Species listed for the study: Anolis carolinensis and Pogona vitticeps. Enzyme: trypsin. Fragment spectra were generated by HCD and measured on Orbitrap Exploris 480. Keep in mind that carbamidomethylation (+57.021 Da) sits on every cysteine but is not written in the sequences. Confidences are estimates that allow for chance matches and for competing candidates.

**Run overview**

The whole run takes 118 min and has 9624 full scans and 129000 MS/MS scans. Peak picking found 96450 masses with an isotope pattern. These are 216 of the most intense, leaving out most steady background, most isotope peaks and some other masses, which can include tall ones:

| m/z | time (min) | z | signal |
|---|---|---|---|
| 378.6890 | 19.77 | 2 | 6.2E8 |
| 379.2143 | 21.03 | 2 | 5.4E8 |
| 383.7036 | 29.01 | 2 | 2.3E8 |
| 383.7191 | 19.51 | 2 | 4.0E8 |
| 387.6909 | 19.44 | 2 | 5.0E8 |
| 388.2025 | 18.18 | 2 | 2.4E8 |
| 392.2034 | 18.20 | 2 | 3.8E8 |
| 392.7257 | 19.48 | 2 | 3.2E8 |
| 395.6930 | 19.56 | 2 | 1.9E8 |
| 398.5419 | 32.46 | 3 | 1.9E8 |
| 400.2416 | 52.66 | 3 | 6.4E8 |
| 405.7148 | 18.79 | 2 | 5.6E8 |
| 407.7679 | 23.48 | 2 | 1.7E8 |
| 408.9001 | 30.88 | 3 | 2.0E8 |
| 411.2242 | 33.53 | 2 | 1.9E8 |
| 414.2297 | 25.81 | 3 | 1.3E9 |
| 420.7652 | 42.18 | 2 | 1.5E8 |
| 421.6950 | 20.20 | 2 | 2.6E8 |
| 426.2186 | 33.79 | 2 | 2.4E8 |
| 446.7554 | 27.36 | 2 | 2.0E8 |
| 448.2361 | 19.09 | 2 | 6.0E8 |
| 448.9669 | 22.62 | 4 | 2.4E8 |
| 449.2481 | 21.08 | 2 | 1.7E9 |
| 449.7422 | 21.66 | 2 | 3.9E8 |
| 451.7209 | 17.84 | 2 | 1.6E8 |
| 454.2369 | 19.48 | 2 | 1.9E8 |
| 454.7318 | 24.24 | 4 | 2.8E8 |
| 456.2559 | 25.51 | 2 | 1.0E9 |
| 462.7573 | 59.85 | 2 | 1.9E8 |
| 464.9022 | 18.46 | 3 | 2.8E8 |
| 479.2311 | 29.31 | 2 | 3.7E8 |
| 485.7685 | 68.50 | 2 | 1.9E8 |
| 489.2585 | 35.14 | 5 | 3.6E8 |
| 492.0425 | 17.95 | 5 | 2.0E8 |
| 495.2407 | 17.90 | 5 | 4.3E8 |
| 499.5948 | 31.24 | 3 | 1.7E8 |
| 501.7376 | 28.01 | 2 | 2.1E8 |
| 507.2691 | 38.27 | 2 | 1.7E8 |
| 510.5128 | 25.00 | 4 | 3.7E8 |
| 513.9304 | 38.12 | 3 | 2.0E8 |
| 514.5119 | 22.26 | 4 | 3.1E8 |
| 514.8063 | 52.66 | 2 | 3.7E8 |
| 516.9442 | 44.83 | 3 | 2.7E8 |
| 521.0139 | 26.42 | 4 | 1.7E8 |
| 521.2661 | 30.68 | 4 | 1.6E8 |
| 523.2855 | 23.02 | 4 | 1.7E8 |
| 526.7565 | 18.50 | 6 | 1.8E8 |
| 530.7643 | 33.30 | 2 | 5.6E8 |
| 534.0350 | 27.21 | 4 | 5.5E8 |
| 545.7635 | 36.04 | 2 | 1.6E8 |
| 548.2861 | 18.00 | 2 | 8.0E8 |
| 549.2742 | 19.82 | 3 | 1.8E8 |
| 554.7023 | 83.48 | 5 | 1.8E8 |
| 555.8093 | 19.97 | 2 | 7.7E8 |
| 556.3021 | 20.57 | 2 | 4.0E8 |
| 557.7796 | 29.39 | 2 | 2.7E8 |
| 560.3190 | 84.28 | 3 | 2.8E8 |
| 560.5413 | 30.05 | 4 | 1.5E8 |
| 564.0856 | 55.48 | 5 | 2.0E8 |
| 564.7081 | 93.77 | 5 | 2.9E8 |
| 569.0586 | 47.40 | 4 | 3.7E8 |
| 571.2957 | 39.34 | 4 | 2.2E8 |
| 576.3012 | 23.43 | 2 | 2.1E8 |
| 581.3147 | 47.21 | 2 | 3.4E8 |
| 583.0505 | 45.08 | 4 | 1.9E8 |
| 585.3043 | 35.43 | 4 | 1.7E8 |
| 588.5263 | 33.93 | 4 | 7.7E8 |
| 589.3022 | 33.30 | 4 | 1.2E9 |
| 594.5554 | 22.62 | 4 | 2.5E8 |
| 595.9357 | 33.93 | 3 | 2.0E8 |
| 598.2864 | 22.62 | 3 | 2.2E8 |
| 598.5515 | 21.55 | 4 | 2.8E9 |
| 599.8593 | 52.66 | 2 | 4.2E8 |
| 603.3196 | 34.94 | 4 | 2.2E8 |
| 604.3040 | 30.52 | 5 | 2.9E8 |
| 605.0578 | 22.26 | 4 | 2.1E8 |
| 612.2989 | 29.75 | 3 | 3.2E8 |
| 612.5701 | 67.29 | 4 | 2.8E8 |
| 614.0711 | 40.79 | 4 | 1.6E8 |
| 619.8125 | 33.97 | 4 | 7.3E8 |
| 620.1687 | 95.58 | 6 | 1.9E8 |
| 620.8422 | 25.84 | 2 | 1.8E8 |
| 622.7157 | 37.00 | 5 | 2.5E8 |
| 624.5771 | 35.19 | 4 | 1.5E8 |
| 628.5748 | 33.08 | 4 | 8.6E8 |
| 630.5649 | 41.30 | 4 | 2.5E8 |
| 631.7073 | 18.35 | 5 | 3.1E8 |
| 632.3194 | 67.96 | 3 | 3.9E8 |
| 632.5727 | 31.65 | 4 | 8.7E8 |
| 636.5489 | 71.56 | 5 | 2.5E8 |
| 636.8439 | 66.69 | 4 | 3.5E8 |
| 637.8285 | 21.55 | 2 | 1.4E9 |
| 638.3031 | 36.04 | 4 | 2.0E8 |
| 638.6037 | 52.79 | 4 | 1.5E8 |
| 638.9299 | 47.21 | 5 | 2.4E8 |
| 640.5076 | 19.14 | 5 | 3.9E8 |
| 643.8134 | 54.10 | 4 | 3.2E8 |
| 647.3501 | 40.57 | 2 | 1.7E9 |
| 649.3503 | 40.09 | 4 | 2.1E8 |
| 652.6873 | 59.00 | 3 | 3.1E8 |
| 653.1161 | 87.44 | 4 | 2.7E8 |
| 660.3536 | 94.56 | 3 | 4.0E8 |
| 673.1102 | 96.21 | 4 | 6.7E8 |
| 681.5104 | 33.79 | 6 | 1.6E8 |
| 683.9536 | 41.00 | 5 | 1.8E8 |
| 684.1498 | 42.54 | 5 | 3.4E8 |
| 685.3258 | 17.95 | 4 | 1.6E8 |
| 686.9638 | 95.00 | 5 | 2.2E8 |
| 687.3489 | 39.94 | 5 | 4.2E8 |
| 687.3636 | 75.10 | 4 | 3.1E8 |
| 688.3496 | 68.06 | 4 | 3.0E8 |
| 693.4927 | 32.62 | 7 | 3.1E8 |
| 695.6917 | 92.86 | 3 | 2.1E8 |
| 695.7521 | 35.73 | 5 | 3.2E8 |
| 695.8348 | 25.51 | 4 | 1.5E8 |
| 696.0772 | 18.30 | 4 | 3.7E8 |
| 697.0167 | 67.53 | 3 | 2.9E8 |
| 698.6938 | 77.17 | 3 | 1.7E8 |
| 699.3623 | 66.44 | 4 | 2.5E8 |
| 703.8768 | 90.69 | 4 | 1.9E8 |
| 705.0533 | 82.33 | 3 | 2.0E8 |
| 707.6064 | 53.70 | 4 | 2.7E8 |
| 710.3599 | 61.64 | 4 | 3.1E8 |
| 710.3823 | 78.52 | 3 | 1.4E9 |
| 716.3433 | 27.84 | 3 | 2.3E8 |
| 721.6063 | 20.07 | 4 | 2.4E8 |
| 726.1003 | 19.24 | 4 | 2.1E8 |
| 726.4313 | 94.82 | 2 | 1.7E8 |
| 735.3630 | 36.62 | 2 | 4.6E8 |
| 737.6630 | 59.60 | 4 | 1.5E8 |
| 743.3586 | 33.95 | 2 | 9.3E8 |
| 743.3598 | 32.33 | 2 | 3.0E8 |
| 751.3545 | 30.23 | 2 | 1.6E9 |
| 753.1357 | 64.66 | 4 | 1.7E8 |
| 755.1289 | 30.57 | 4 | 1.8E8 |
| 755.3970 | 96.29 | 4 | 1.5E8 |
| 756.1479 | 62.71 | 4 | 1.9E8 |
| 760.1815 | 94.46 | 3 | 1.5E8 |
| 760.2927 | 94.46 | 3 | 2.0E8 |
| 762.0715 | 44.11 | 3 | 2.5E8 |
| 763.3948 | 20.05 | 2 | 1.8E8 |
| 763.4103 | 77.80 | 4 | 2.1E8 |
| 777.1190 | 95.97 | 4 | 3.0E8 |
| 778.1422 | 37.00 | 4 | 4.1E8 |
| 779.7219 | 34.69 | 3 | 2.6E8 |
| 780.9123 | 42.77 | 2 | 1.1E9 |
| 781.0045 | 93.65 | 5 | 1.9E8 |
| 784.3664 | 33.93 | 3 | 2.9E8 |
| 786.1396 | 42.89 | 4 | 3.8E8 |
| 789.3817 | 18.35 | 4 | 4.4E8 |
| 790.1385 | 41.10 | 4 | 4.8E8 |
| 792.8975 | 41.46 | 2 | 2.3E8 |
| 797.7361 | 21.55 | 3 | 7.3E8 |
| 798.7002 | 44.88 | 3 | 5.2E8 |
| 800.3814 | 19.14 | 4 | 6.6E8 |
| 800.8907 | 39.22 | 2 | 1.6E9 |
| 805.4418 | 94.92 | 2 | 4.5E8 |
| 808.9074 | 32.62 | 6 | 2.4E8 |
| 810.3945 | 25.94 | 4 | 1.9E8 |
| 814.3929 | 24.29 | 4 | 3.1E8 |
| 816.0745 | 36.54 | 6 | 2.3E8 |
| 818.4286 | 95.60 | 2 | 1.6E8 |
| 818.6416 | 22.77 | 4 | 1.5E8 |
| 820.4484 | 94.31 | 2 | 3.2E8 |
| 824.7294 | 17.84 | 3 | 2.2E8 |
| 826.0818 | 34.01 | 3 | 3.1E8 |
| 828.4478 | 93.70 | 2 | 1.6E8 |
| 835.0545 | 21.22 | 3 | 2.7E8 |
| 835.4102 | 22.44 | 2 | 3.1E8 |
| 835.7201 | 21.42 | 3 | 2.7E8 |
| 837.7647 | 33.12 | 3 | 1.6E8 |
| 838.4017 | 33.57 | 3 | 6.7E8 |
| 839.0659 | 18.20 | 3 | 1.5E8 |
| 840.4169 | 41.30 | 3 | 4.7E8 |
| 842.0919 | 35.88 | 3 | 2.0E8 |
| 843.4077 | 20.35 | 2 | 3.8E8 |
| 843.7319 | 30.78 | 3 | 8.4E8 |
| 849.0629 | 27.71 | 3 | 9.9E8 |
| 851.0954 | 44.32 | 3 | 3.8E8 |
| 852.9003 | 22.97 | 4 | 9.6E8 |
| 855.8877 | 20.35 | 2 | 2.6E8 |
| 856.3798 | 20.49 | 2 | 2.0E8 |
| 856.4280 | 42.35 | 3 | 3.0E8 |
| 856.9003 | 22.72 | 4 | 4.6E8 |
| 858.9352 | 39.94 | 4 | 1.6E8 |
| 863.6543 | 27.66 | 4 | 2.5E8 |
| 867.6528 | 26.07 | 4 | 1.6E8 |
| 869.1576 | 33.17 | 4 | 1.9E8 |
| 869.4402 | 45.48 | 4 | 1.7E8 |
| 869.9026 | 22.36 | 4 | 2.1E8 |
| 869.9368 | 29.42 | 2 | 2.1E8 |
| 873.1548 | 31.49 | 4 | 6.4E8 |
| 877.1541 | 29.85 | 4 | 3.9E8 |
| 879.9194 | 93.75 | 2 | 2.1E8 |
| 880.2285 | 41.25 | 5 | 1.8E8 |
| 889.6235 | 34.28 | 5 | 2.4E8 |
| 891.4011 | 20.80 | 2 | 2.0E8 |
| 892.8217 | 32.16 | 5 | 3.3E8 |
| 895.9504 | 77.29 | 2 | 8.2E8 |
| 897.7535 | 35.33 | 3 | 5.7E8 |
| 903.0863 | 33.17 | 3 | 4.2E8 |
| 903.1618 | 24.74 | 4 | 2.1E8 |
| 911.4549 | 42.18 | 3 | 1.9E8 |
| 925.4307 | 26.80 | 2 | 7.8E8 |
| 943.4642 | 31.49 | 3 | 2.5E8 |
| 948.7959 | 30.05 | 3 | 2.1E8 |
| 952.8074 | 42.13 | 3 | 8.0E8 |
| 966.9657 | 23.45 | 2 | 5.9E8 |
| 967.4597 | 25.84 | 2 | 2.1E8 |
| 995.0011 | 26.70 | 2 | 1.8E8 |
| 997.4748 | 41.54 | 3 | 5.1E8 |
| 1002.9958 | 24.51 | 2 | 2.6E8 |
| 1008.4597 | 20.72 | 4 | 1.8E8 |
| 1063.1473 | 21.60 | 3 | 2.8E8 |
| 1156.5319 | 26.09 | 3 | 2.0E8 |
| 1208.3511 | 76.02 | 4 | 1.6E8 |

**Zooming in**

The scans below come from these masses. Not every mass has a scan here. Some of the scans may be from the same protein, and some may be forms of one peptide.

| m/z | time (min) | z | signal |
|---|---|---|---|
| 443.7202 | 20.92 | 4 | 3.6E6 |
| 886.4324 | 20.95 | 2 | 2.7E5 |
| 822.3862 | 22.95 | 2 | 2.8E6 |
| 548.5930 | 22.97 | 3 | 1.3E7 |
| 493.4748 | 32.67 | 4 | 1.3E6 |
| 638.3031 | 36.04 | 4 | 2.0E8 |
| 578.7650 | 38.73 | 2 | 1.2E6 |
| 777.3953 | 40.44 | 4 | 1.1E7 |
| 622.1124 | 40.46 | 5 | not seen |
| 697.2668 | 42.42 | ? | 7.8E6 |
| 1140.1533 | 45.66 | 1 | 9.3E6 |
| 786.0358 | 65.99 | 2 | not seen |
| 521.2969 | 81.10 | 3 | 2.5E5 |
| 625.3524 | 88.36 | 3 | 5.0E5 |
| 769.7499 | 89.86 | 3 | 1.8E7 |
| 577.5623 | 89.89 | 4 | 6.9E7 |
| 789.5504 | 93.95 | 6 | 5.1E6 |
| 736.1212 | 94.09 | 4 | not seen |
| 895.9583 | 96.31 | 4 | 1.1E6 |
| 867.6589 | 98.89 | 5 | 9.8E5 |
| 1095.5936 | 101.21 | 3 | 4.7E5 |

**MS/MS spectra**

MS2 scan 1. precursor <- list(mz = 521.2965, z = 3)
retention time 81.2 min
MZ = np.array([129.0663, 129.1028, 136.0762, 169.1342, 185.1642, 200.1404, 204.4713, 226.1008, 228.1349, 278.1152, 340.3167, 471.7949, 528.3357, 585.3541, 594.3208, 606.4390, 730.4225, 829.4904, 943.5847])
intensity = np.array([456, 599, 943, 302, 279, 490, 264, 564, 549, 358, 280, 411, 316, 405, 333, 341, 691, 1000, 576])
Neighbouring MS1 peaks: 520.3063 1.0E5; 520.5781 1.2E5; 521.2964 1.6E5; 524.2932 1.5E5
Putative peptide: GATYNIIVEAIKNR
Posterior probability: 90%
Other candidates: none in contention
From: Fibronectin (FN1, A0ABM5EKS6)
Marked peaks: 730.42 y6; 829.49 y7; 471.79 y8++; 528.34 y9++; 585.35 y10++; 129.07 b2; 200.14 internal-NI-CO; 228.13 internal-NI; 278.12 internal-YN; 136.08 imm(Y)

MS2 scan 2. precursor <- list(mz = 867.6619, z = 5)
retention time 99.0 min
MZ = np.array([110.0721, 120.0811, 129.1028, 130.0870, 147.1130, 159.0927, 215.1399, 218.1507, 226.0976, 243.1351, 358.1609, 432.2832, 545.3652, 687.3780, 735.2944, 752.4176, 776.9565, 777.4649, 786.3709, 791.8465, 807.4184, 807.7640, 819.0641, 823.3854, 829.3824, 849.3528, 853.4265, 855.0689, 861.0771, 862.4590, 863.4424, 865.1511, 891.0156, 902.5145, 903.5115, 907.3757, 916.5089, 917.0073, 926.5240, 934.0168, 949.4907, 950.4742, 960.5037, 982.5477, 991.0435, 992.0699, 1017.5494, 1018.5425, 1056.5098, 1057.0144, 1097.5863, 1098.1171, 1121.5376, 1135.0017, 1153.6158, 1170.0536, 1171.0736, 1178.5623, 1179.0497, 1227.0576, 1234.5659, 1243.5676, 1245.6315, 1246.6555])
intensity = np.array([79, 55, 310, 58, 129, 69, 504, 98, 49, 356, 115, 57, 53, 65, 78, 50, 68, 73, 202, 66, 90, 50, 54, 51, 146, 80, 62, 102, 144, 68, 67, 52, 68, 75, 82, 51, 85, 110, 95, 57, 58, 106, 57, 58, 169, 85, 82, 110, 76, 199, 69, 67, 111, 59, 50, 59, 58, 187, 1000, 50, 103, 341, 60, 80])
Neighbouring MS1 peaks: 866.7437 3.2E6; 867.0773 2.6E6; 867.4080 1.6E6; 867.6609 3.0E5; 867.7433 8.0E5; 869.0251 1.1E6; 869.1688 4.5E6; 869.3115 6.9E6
Putative peptide: MTADDFKLKYQTENTLLQNVEADIN[+0.9840]GLRPLLDQLTLAK
Posterior probability: 45%
Other candidates: MTADDFKLKYQTENTLLQNVEADINGLRPLLDQ[+0.9840]LTLAK, 40%; something else, 15%
The site of the modification is ambiguous.
From: Keratin, type I cytoskeletal 15-like (LOC110074853, A0ABM5GRS4) (or a close relative)
Marked peaks (best match): 147.11 y1; 218.15 y2; 432.28 y4; 545.37 y5; 776.96 y14++; 891.02 y16++; 926.52 y17++; 991.04 y18++; 1097.59 y20++; 786.37 b13++; 950.47 b16++; 129.10 y1-H2O; 130.09 y1-NH3; 982.55 y18-NH3++; 120.08 imm(F); 777.46 y14++ isotope

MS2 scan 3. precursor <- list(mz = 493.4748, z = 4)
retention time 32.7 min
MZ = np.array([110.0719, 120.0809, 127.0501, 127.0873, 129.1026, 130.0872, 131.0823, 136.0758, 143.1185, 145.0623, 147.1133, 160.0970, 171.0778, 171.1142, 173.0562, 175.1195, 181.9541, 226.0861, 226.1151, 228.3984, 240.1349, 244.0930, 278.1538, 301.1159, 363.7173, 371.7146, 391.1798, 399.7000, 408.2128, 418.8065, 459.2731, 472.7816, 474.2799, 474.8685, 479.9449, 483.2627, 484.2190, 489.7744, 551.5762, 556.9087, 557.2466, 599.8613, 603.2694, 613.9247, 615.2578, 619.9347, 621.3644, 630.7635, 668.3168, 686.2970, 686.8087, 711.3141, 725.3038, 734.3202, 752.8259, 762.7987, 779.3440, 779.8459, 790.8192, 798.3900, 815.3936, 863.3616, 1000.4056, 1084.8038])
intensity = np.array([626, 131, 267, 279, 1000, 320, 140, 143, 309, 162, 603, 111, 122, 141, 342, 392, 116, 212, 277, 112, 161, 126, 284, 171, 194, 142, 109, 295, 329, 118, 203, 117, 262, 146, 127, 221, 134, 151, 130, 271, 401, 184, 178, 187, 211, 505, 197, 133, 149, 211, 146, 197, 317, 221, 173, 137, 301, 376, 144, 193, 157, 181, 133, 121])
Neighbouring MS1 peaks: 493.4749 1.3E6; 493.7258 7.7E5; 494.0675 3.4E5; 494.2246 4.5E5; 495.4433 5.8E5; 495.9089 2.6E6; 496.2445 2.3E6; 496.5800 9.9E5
Putative peptide: IGDQWDKQHEMGHMMK
Posterior probability: 99%
Other candidates: none in contention
From: Fibronectin (FN1, A0ABM5EKS6)
Marked peaks: 147.11 y1; 278.15 y2; 603.27 y5; 734.32 y6; 863.36 y7; 1000.41 y8; 686.30 y11++; 779.34 y12++; 619.93 y15+++; 171.11 b2; 129.10 y1-H2O; 130.09 y1-NH3; 143.12 a2; 301.12 internal-GDQ; 110.07 imm(H); 779.85 y12++ isotope

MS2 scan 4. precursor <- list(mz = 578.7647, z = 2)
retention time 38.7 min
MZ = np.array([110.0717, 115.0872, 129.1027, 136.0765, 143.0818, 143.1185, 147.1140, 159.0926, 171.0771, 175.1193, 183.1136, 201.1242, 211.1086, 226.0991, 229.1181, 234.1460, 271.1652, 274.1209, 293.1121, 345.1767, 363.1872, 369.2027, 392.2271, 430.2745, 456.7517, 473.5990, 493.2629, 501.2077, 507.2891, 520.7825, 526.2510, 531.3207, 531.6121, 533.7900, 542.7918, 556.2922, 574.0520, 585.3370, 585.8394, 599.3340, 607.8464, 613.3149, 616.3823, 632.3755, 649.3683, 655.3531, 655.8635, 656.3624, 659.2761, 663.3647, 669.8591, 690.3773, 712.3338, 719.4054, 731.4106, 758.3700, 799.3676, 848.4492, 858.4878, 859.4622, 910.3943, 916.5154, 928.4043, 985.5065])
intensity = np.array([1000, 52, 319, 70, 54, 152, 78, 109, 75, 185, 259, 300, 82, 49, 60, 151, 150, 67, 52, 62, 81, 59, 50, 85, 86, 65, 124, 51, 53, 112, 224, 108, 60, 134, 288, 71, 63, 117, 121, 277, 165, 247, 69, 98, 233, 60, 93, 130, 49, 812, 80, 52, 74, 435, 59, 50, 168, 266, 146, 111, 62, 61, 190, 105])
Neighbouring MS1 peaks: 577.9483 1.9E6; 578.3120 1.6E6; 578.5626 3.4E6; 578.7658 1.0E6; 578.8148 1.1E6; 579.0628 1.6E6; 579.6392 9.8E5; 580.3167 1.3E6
Putative peptide: EVESWYESK
Posterior probability: 99%
Other candidates: none in contention
From: Keratin, type I cytoskeletal 15-like (LOC110074853, A0ABM5GRS4) (or a close relative)
Marked peaks: 147.11 y1; 234.15 y2; 363.19 y3; 526.25 y4; 712.33 y5; 799.37 y6; 928.40 y7; 229.12 b2; 129.10 y1-H2O; 345.18 y3-H2O; 910.39 y7-H2O; 211.11 b2-H2O; 201.12 a2; 136.08 imm(Y); 159.09 imm(W)

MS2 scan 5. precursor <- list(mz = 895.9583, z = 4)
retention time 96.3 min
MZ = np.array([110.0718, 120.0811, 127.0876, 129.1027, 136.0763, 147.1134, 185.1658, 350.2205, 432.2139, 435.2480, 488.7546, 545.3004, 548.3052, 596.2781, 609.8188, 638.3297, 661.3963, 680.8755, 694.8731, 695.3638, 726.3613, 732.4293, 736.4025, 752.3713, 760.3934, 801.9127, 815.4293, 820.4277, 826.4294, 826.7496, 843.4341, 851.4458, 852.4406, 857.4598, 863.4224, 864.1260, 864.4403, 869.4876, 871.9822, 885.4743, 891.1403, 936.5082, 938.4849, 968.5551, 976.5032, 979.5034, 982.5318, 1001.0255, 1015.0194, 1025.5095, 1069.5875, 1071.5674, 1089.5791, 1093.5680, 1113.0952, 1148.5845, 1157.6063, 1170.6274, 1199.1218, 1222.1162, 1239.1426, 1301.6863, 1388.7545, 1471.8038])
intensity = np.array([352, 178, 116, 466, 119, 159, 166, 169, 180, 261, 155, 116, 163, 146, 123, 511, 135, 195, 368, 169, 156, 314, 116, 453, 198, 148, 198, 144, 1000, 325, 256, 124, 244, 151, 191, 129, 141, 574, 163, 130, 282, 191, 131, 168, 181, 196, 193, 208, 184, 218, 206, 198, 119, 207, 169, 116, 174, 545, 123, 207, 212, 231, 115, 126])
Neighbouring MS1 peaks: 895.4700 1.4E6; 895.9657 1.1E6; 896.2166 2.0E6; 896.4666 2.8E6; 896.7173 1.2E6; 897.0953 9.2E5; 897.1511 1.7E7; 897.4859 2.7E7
Putative peptide: TRLEQEIAQYRQLLEEGQQEISSVGVSYGGGR
Posterior probability: 90%
Other candidates: none in contention
From: Keratin, type I cytoskeletal 15-like (LOC110074853, A0ABM5GRS4) (or a close relative)
Marked peaks: 596.28 y6; 695.36 y7; 752.37 y8; 851.45 y9; 938.48 y10; 1025.51 y11; 1069.59 b9; 1388.75 b11; 694.87 b11++; 815.43 b13++; 871.98 b14++; 936.51 b15++; 1001.03 b16++; 1093.57 b18++; 1157.61 b19++; 1222.12 b20++; 1148.58 b19-H2O++; 136.08 imm(Y)

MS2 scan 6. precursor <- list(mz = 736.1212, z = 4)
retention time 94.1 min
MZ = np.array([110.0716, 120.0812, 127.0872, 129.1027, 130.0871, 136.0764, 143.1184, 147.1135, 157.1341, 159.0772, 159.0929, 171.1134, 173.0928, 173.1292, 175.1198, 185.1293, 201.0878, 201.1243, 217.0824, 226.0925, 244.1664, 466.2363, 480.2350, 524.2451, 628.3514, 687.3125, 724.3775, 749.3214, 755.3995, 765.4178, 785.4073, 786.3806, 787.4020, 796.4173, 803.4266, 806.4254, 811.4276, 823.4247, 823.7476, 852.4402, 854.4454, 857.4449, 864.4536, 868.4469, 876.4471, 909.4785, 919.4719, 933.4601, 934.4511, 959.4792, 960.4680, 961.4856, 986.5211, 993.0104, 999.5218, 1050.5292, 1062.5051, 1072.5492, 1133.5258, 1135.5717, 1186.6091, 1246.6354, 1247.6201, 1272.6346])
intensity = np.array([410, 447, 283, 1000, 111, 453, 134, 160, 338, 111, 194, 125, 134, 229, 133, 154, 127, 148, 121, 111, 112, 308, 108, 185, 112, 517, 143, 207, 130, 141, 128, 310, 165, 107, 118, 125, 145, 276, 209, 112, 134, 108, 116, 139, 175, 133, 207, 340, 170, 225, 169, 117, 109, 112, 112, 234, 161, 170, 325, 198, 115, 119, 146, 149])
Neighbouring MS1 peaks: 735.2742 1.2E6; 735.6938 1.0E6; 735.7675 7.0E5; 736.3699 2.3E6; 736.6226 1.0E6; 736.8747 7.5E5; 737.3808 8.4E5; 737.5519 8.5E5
Putative peptide: TGIDSPTGLDFSEITAHSFTVHWVAPR
Posterior probability: 90%
Other candidates: none in contention
From: Fibronectin (FN1, A0ABM5EKS6)
Marked peaks: 175.12 y1; 628.35 y5; 765.42 y6; 811.43 y14++; 919.47 y16++; 993.01 y17++; 1050.53 y18++; 1135.57 y20++; 823.42 y22+++; 852.44 y23+++; 159.08 b2; 244.17 a3; 110.07 imm(H); 120.08 imm(F); 159.09 imm(W)

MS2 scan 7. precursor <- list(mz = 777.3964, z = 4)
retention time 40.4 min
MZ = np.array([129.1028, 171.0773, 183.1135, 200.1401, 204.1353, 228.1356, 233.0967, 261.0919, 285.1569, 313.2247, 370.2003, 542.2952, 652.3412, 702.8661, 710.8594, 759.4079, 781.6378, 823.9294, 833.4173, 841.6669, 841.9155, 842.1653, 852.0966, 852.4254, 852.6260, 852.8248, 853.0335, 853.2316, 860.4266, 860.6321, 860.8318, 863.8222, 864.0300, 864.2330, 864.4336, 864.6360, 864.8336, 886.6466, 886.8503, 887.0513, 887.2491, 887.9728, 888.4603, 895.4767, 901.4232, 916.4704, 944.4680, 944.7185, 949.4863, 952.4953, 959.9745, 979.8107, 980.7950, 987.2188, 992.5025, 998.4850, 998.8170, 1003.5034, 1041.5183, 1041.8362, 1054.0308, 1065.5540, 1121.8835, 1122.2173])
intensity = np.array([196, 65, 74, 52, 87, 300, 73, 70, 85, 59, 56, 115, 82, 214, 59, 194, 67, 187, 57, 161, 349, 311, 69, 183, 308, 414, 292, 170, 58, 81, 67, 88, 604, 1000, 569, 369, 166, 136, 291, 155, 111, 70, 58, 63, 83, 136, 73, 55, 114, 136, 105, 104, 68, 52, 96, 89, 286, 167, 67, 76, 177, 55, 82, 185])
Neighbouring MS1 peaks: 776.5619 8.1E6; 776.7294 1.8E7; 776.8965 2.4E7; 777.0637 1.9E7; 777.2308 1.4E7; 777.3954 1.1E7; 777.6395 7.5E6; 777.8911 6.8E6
Putative peptide: MEEVRQQVTSSGQEITSSNQQVSELRR
Posterior probability: 90%
Other candidates: none in contention
From: Keratin, type I cytoskeletal 15-like (LOC110074853, A0ABM5GRS4) (or a close relative)
Marked peaks: 652.34 y11++; 702.87 y12++; 759.41 y13++; 823.93 y14++; 916.47 y16++; 1003.50 y18++; 1054.03 y19++; 949.49 y25+++; 992.50 y26+++; 261.09 b2; 901.42 b7; 233.10 a2

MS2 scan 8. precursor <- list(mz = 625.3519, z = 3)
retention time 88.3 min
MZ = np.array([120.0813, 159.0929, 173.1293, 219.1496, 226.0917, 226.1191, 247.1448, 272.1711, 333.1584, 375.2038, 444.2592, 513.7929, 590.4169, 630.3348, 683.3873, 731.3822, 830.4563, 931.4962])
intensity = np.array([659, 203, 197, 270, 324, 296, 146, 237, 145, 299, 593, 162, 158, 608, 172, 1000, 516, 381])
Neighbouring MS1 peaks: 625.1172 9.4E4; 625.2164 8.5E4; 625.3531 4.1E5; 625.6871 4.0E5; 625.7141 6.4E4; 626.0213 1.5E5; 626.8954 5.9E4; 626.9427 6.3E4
Putative peptide: FVQVAPTSLTVTWTAPR
Posterior probability: 90%
Other candidates: none in contention
From: Fibronectin (FN1, A0ABM5EKS6)
Marked peaks: 272.17 y2; 444.26 y4; 630.33 y5; 731.38 y6; 931.50 y8; 247.14 b2; 375.20 b3; 513.79 y9-H2O++; 219.15 a2; 120.08 imm(F); 159.09 imm(W)

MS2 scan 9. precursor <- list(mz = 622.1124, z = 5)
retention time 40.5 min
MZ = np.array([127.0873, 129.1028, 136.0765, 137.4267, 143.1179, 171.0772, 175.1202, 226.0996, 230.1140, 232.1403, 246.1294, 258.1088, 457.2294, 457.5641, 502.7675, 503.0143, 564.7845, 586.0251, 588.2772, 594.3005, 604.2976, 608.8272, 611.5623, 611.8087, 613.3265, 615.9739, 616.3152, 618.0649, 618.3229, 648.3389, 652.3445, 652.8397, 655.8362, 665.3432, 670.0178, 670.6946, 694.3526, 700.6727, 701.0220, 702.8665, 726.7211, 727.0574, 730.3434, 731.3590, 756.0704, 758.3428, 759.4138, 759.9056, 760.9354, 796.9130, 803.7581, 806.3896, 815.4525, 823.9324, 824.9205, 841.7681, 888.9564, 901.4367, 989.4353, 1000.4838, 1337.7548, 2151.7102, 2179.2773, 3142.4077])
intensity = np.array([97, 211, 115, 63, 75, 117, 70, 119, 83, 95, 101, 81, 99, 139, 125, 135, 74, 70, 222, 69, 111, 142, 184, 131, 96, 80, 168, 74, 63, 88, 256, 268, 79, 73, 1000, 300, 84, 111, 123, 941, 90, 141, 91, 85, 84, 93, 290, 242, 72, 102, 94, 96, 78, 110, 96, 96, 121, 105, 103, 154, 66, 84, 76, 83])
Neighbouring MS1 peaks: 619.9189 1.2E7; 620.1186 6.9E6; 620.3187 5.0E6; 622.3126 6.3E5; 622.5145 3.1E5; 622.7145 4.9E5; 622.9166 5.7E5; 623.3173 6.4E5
The same neutral mass as scan 7, in a different charge state and at about the same time. Recurring here: scan 7's y11++, y12++, y13++ and y14++.
Putative peptide: MEEVRQQVTSSGQEITSSNQQVSELRR
Posterior probability: 90%
Other candidates: none in contention
From: Keratin, type I cytoskeletal 15-like (LOC110074853, A0ABM5GRS4) (or a close relative)
Marked peaks: 175.12 y1; 608.83 y10++; 652.34 y11++; 702.87 y12++; 759.41 y13++; 823.93 y14++; 694.35 y12-NH3++

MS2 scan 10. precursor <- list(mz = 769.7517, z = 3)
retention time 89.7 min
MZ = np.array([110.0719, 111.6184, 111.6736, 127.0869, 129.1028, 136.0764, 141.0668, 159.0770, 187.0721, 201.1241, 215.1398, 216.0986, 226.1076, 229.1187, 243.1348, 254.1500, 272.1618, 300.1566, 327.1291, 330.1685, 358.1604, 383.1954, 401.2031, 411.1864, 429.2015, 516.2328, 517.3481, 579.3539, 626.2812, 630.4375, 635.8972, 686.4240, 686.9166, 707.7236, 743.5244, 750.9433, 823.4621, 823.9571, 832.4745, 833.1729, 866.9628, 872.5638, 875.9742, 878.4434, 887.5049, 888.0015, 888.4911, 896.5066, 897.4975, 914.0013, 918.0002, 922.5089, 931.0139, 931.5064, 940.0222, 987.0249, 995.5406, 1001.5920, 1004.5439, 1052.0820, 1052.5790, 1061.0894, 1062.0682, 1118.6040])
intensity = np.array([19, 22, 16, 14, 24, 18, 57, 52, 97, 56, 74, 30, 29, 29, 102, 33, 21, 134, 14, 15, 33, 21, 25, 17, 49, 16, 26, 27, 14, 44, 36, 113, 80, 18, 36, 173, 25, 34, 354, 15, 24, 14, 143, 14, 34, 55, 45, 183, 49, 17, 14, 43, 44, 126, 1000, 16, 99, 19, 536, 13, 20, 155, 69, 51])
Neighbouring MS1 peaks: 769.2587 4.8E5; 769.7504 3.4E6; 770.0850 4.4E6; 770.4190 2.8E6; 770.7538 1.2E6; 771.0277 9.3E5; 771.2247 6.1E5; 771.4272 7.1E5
Putative peptide: ADLESQYETLREELITLRK
Posterior probability: 99%
Other candidates: none in contention
From: Keratin, type I cytoskeletal 15-like (LOC110074853, A0ABM5GRS4) (or a close relative)
Marked peaks: 517.35 y4; 630.44 y5; 743.52 y6; 872.56 y7; 1001.59 y8; 579.35 y9++; 635.90 y10++; 686.42 y11++; 750.94 y12++; 832.47 y13++; 896.51 y14++; 940.02 y15++; 1004.54 y16++; 1061.09 y17++; 707.72 y17+++; 1118.60 y18++; 187.07 b2; 300.16 b3; 429.20 b4; 516.23 b5; 129.10 y1-H2O; 823.46 y13-H2O++; 823.96 y13-NH3++; 887.50 y14-H2O++; 888.00 y14-NH3++; 931.01 y15-H2O++; 931.51 y15-NH3++; 995.54 y16-H2O++; 1052.08 y17-H2O++; 1052.58 y17-NH3++; 411.19 b4-H2O; 626.28 b6-H2O; 159.08 a2; 272.16 a3; 401.20 a4; 201.12 internal-DL-CO; 215.14 internal-TL; 216.10 internal-SQ; 229.12 internal-DL; 243.13 internal-LE; 330.17 internal-LES; 358.16 internal-DLE; 136.08 imm(Y)

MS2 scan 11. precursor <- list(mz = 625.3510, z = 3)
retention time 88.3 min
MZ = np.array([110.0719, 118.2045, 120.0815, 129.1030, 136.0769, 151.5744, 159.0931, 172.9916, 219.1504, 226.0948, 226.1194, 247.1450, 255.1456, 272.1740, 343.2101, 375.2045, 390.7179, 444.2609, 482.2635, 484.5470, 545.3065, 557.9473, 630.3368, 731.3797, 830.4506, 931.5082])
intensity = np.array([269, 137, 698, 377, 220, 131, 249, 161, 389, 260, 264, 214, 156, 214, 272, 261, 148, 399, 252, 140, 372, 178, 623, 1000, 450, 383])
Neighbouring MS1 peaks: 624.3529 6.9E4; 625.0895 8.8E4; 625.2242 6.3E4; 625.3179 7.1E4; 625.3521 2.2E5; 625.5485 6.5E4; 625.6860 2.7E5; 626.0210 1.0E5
The same precursor as scan 8 and at about the same time. Shared peaks include that scan's b2, b3, y2, y4, y5, y6 and y8.
Putative peptide: FVQVAPTSLTVTWTAPR
Posterior probability: 90%
Other candidates: none in contention
From: Fibronectin (FN1, A0ABM5EKS6)
Marked peaks: 272.17 y2; 343.21 y3; 444.26 y4; 630.34 y5; 731.38 y6; 931.51 y8; 247.15 b2; 375.20 b3; 545.31 b5; 830.45 b8; 255.15 y2-NH3; 219.15 a2; 120.08 imm(F); 159.09 imm(W)

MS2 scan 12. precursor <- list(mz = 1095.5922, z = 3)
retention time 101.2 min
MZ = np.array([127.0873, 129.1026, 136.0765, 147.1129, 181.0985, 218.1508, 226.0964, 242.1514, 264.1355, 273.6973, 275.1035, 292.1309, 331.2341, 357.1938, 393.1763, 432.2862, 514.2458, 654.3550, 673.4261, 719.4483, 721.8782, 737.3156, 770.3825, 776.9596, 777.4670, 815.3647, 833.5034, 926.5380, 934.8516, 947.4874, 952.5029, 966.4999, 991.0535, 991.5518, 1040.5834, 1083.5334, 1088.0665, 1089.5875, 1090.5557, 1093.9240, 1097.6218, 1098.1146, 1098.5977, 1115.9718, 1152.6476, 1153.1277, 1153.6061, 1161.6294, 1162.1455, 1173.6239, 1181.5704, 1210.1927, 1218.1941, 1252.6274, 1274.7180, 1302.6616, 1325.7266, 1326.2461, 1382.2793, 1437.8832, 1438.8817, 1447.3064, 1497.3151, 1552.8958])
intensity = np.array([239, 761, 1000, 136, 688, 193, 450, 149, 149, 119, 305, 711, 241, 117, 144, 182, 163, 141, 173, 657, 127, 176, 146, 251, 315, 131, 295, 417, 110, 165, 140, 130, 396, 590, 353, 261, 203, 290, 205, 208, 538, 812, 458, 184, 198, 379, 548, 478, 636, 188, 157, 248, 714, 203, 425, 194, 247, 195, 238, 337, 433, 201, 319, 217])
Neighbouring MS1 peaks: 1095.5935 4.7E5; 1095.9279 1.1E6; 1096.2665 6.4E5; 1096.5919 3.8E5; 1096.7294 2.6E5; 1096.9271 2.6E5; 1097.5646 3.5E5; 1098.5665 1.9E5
Putative peptide: YQTENTLLQNVEADIN[+0.9840]GLRPLLDQLTLAK
Posterior probability: 98%
Other candidates: none in contention
From: Keratin, type I cytoskeletal 15-like (LOC110074853, A0ABM5GRS4) (or a close relative)
Marked peaks: 147.11 y1; 218.15 y2; 331.23 y3; 432.29 y4; 673.43 y6; 1437.88 y13; 719.45 y13++; 1552.90 y14; 776.96 y14++; 833.50 y15++; 926.54 y17++; 991.05 y18++; 1040.58 y19++; 1097.62 y20++; 1161.63 y21++; 1218.19 y22++; 1274.72 y23++; 1382.28 y25++; 1497.32 y27++; 292.13 b2; 393.18 b3; 737.32 b6; 129.10 y1-H2O; 1152.65 y21-H2O++; 1153.13 y21-NH3++; 275.10 b2-NH3; 264.14 a2; 1089.59 prec-H2O+++; 242.15 internal-LQ; 136.08 imm(Y); 777.47 y14++ isotope; 991.55 y18++ isotope; 1098.11 y20++ isotope; 1438.88 y13 isotope

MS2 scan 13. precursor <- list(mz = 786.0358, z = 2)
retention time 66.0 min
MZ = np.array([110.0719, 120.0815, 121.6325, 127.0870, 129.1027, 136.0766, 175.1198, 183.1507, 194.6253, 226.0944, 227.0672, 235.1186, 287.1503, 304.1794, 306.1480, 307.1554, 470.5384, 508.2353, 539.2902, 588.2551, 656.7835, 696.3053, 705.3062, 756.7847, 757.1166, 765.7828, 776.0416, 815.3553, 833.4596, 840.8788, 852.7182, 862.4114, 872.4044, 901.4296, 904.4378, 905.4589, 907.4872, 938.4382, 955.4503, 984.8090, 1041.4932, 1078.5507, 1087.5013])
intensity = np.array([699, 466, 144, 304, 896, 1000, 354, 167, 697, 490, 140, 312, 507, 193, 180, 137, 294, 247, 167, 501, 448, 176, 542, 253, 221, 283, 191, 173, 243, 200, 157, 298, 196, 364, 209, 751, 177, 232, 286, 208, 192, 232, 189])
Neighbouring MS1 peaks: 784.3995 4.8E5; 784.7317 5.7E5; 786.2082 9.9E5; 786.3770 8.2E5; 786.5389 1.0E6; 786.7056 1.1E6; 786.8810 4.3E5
Putative peptide: unidentified

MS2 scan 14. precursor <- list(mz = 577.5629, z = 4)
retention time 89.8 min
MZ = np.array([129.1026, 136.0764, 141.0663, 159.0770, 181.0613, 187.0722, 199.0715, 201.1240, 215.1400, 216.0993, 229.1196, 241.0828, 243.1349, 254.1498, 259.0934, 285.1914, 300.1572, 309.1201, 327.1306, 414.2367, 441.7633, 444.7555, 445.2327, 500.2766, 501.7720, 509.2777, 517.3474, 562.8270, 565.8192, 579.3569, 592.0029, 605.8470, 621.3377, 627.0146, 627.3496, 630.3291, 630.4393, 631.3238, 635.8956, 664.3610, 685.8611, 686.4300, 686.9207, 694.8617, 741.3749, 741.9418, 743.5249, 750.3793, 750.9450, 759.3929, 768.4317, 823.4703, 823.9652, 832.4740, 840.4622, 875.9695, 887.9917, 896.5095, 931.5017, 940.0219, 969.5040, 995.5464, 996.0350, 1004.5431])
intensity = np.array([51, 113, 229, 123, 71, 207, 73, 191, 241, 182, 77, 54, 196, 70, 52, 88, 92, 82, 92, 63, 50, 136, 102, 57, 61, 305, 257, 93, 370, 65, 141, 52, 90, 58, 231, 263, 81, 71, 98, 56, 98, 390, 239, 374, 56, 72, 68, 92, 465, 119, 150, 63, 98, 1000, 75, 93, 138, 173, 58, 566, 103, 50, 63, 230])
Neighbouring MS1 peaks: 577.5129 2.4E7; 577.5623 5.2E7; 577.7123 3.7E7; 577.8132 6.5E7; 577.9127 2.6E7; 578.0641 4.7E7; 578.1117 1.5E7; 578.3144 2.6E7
Same neutral mass as scan 10, in a different charge state and at about the same time. The peaks in common include that scan's y9++, y10++, y11++, y12++, y13++, y14++, y15++ and y16++.
Putative peptide: ADLESQYETLREELITLRK
Posterior probability: 99%
Other candidates: none in contention
From: Keratin, type I cytoskeletal 15-like (LOC110074853, A0ABM5GRS4) (or a close relative)
Marked peaks: 517.35 y4; 630.44 y5; 743.52 y6; 579.36 y9++; 635.90 y10++; 686.43 y11++; 750.95 y12++; 832.47 y13++; 896.51 y14++; 940.02 y15++; 627.01 y15+++; 1004.54 y16++; 187.07 b2; 300.16 b3; 129.10 y1-H2O; 741.94 y12-H2O++; 823.47 y13-H2O++; 823.97 y13-NH3++; 887.99 y14-NH3++; 931.50 y15-NH3++; 995.55 y16-H2O++; 996.04 y16-NH3++; 159.08 a2; 201.12 internal-DL-CO; 215.14 internal-TL; 216.10 internal-SQ; 229.12 internal-DL; 241.08 internal-EE-H2O; 243.13 internal-LE; 259.09 internal-EE; 136.08 imm(Y)

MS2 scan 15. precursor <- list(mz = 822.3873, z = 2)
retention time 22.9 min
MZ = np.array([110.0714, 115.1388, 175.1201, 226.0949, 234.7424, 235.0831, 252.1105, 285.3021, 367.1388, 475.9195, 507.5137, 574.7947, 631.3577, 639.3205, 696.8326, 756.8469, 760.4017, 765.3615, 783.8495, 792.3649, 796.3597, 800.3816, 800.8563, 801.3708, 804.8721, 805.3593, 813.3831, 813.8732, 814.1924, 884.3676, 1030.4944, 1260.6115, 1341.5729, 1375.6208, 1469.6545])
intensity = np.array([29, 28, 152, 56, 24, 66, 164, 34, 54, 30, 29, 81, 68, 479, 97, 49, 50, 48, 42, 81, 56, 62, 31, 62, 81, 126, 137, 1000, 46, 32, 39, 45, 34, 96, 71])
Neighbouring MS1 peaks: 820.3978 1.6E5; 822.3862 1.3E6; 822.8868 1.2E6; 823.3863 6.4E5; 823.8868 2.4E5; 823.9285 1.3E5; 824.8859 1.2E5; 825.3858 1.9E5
Putative peptide: NHDETMRELQSQR
Posterior probability: 99%
Other candidates: none in contention
From: Keratin, type I cytoskeletal 15-like (LOC110074853, A0ABM5GRS4) (or a close relative)
Marked peaks: 175.12 y1; 631.36 y5; 760.40 y6; 574.79 y9++; 639.32 y10++; 696.83 y11++; 765.36 y12++; 252.11 b2; 367.14 b3; 884.37 b7; 1341.57 b11; 1469.65 b12; 1260.61 y10-NH3; 1375.62 y11-NH3; 756.85 y12-NH3++; 235.08 b2-NH3; 813.38 prec-H2O++; 813.87 prec-NH3++; 110.07 imm(H)

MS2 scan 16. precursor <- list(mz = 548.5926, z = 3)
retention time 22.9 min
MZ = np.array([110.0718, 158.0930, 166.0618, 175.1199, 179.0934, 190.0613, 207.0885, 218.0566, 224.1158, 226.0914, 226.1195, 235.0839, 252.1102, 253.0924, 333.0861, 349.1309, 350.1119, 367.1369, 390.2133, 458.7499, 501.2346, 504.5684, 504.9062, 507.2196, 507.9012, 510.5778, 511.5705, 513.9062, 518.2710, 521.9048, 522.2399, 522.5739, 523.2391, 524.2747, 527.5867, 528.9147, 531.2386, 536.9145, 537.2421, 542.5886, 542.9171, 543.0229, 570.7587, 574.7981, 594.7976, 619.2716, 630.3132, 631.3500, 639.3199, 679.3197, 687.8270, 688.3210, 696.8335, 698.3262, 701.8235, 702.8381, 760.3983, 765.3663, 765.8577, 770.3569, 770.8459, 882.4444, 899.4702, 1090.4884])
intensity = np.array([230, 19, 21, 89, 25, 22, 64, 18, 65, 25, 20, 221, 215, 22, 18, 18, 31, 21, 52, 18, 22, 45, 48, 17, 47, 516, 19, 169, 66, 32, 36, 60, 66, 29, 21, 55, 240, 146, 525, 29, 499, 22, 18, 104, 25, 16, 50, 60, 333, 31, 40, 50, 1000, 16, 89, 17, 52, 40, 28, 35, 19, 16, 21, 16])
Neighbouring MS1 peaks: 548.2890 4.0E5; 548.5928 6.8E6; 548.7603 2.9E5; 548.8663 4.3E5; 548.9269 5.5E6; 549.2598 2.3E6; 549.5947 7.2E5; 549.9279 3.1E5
Same neutral mass as scan 15, at another charge and at about the same time. Recurring here: that scan's b3, y1, y5, y6, y9++, y10++, y11++ and y12++.
Putative peptide: NHDETMRELQSQR
Posterior probability: 99%
Other candidates: none in contention
From: Keratin, type I cytoskeletal 15-like (LOC110074853, A0ABM5GRS4) (or a close relative)
Marked peaks: 175.12 y1; 390.21 y3; 518.27 y4; 631.35 y5; 760.40 y6; 458.75 y7++; 524.27 y8++; 574.80 y9++; 639.32 y10++; 696.83 y11++; 765.37 y12++; 510.58 y12+++; 252.11 b2; 367.14 b3; 158.09 y1-NH3; 899.47 y7-NH3; 630.31 y10-H2O++; 687.83 y11-H2O++; 688.32 y11-NH3++; 235.08 b2-NH3; 349.13 b3-H2O; 350.11 b3-NH3; 619.27 b10-NH3++; 224.12 a2; 542.59 prec-H2O+++; 542.92 prec-NH3+++; 253.09 internal-HD; 110.07 imm(H)

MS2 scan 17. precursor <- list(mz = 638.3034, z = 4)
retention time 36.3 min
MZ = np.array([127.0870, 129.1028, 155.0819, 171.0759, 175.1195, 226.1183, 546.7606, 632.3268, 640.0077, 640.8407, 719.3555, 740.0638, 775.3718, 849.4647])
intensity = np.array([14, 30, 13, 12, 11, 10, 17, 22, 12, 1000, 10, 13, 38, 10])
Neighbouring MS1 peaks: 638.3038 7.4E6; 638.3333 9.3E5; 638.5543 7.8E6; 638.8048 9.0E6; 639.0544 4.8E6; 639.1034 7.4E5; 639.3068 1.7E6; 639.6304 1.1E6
Putative peptide: KNGDLQALDNPEYHNNSQNGPPK
Posterior probability: 55%
Other candidates: something else, 45%
From: Receptor protein-tyrosine kinase (ERBB4, G1KJS5, Anolis carolinensis), if the peptide is right
Marked peaks: 546.76 y10++; 129.10 y1-H2O; 226.12 b2-NH3

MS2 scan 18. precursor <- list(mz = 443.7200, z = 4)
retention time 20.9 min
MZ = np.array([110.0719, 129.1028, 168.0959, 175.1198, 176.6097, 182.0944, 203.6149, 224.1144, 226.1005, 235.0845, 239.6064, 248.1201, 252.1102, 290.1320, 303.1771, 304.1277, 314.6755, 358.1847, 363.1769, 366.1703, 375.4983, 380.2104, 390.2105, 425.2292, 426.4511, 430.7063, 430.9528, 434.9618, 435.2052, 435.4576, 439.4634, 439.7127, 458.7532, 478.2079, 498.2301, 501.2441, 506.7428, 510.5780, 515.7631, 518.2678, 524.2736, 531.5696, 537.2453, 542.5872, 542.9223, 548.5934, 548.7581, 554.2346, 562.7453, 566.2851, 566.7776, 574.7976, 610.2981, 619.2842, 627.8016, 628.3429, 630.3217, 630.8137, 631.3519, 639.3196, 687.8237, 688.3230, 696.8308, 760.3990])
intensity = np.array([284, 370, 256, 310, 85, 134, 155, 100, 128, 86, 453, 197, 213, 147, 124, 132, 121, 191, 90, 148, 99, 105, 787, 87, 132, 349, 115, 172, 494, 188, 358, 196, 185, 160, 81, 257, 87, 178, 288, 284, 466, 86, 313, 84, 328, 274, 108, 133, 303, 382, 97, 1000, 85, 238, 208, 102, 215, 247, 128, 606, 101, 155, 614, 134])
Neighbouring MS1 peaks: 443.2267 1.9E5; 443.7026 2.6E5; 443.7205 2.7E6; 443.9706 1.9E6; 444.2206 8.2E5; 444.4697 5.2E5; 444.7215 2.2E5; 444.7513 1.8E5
Against scan 15, this peptide measures about 128.09 Da heavier. The peaks in common include that scan's y1, y5, y6, y9++, y10++ and y11++.
Putative peptide: KNHDETMRELQSQR
Posterior probability: 99%
Other candidates: none in contention
From: Keratin, type I cytoskeletal 15-like (LOC110074853, A0ABM5GRS4) (or a close relative)
Marked peaks: 175.12 y1; 303.18 y2; 390.21 y3; 518.27 y4; 631.35 y5; 760.40 y6; 458.75 y7++; 524.27 y8++; 574.80 y9++; 639.32 y10++; 696.83 y11++; 510.58 y12+++; 548.59 y13+++; 248.12 b4++; 506.74 b8++; 627.80 b10++; 501.24 y4-NH3; 515.76 y8-NH3++; 566.29 y9-NH3++; 687.82 y11-H2O++; 688.32 y11-NH3++; 363.18 b3-NH3; 182.09 b3-NH3++; 478.21 b4-NH3; 239.61 b4-NH3++; 304.13 b5-NH3++; 562.75 b9-NH3++; 619.28 b10-NH3++; 439.46 prec-NH3++++; 224.11 internal-NH-CO; 252.11 internal-NH; 110.07 imm(H); 439.71 prec-NH3++++ isotope

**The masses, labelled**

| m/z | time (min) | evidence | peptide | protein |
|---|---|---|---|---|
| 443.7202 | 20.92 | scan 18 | KNHDETMRELQSQR | Keratin, type I cytoskeletal 15-like (A0ABM5GRS4) (or a close relative) |
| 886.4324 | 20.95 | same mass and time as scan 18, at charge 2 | KNHDETMRELQSQR | Keratin, type I cytoskeletal 15-like (A0ABM5GRS4) (or a close relative) |
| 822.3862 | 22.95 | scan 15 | NHDETMRELQSQR | Keratin, type I cytoskeletal 15-like (A0ABM5GRS4) (or a close relative) |
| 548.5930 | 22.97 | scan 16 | NHDETMRELQSQR | Keratin, type I cytoskeletal 15-like (A0ABM5GRS4) (or a close relative) |
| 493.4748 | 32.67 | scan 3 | IGDQWDKQHEMGHMMK | FN1 |
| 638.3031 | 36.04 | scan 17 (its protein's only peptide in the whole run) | KNGDLQALDNPEYHNNSQNGPPK (uncertain) | ERBB4, if the peptide is right (rests on one peptide) |
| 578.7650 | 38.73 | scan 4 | EVESWYESK | Keratin, type I cytoskeletal 15-like (A0ABM5GRS4) (or a close relative) |
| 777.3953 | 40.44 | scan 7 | MEEVRQQVTSSGQEITSSNQQVSELRR | Keratin, type I cytoskeletal 15-like (A0ABM5GRS4) (or a close relative) |
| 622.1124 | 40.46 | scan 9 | MEEVRQQVTSSGQEITSSNQQVSELRR | Keratin, type I cytoskeletal 15-like (A0ABM5GRS4) (or a close relative) |
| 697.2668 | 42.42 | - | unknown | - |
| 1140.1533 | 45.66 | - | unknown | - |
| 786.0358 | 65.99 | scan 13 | unknown | - |
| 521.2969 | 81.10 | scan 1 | GATYNIIVEAIKNR | FN1 |
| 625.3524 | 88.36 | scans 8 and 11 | FVQVAPTSLTVTWTAPR | FN1 |
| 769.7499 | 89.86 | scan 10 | ADLESQYETLREELITLRK | Keratin, type I cytoskeletal 15-like (A0ABM5GRS4) (or a close relative) |
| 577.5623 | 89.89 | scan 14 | ADLESQYETLREELITLRK | Keratin, type I cytoskeletal 15-like (A0ABM5GRS4) (or a close relative) |
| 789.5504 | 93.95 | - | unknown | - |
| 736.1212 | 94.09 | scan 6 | TGIDSPTGLDFSEITAHSFTVHWVAPR | FN1 |
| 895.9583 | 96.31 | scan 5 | TRLEQEIAQYRQLLEEGQQEISSVGVSYGGGR | Keratin, type I cytoskeletal 15-like (A0ABM5GRS4) (or a close relative) |
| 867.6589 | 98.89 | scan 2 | MTADDFKLKYQTENTLLQNVEADIN[+0.9840]GLRPLLDQLTLAK (site uncertain) | Keratin, type I cytoskeletal 15-like (A0ABM5GRS4) (or a close relative) |
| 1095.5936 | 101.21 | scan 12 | YQTENTLLQNVEADIN[+0.9840]GLRPLLDQLTLAK | Keratin, type I cytoskeletal 15-like (A0ABM5GRS4) (or a close relative) |

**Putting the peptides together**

- Scans 1, 3, 6, 8 and 11: 4 peptides of Fibronectin (FN1, A0ABM5EKS6). These scans cover residues 482-497, 1447-1473, 1821-1837 and 2253-2266 of its 2475 residues.
- Scans 2, 4, 5, 7, 9, 10, 12, 14, 15, 16 and 18: 8 peptides of Keratin, type I cytoskeletal 15-like (LOC110074853, A0ABM5GRS4). These scans cover residues 242-311, 349-384 and 454-485 of its 619 residues.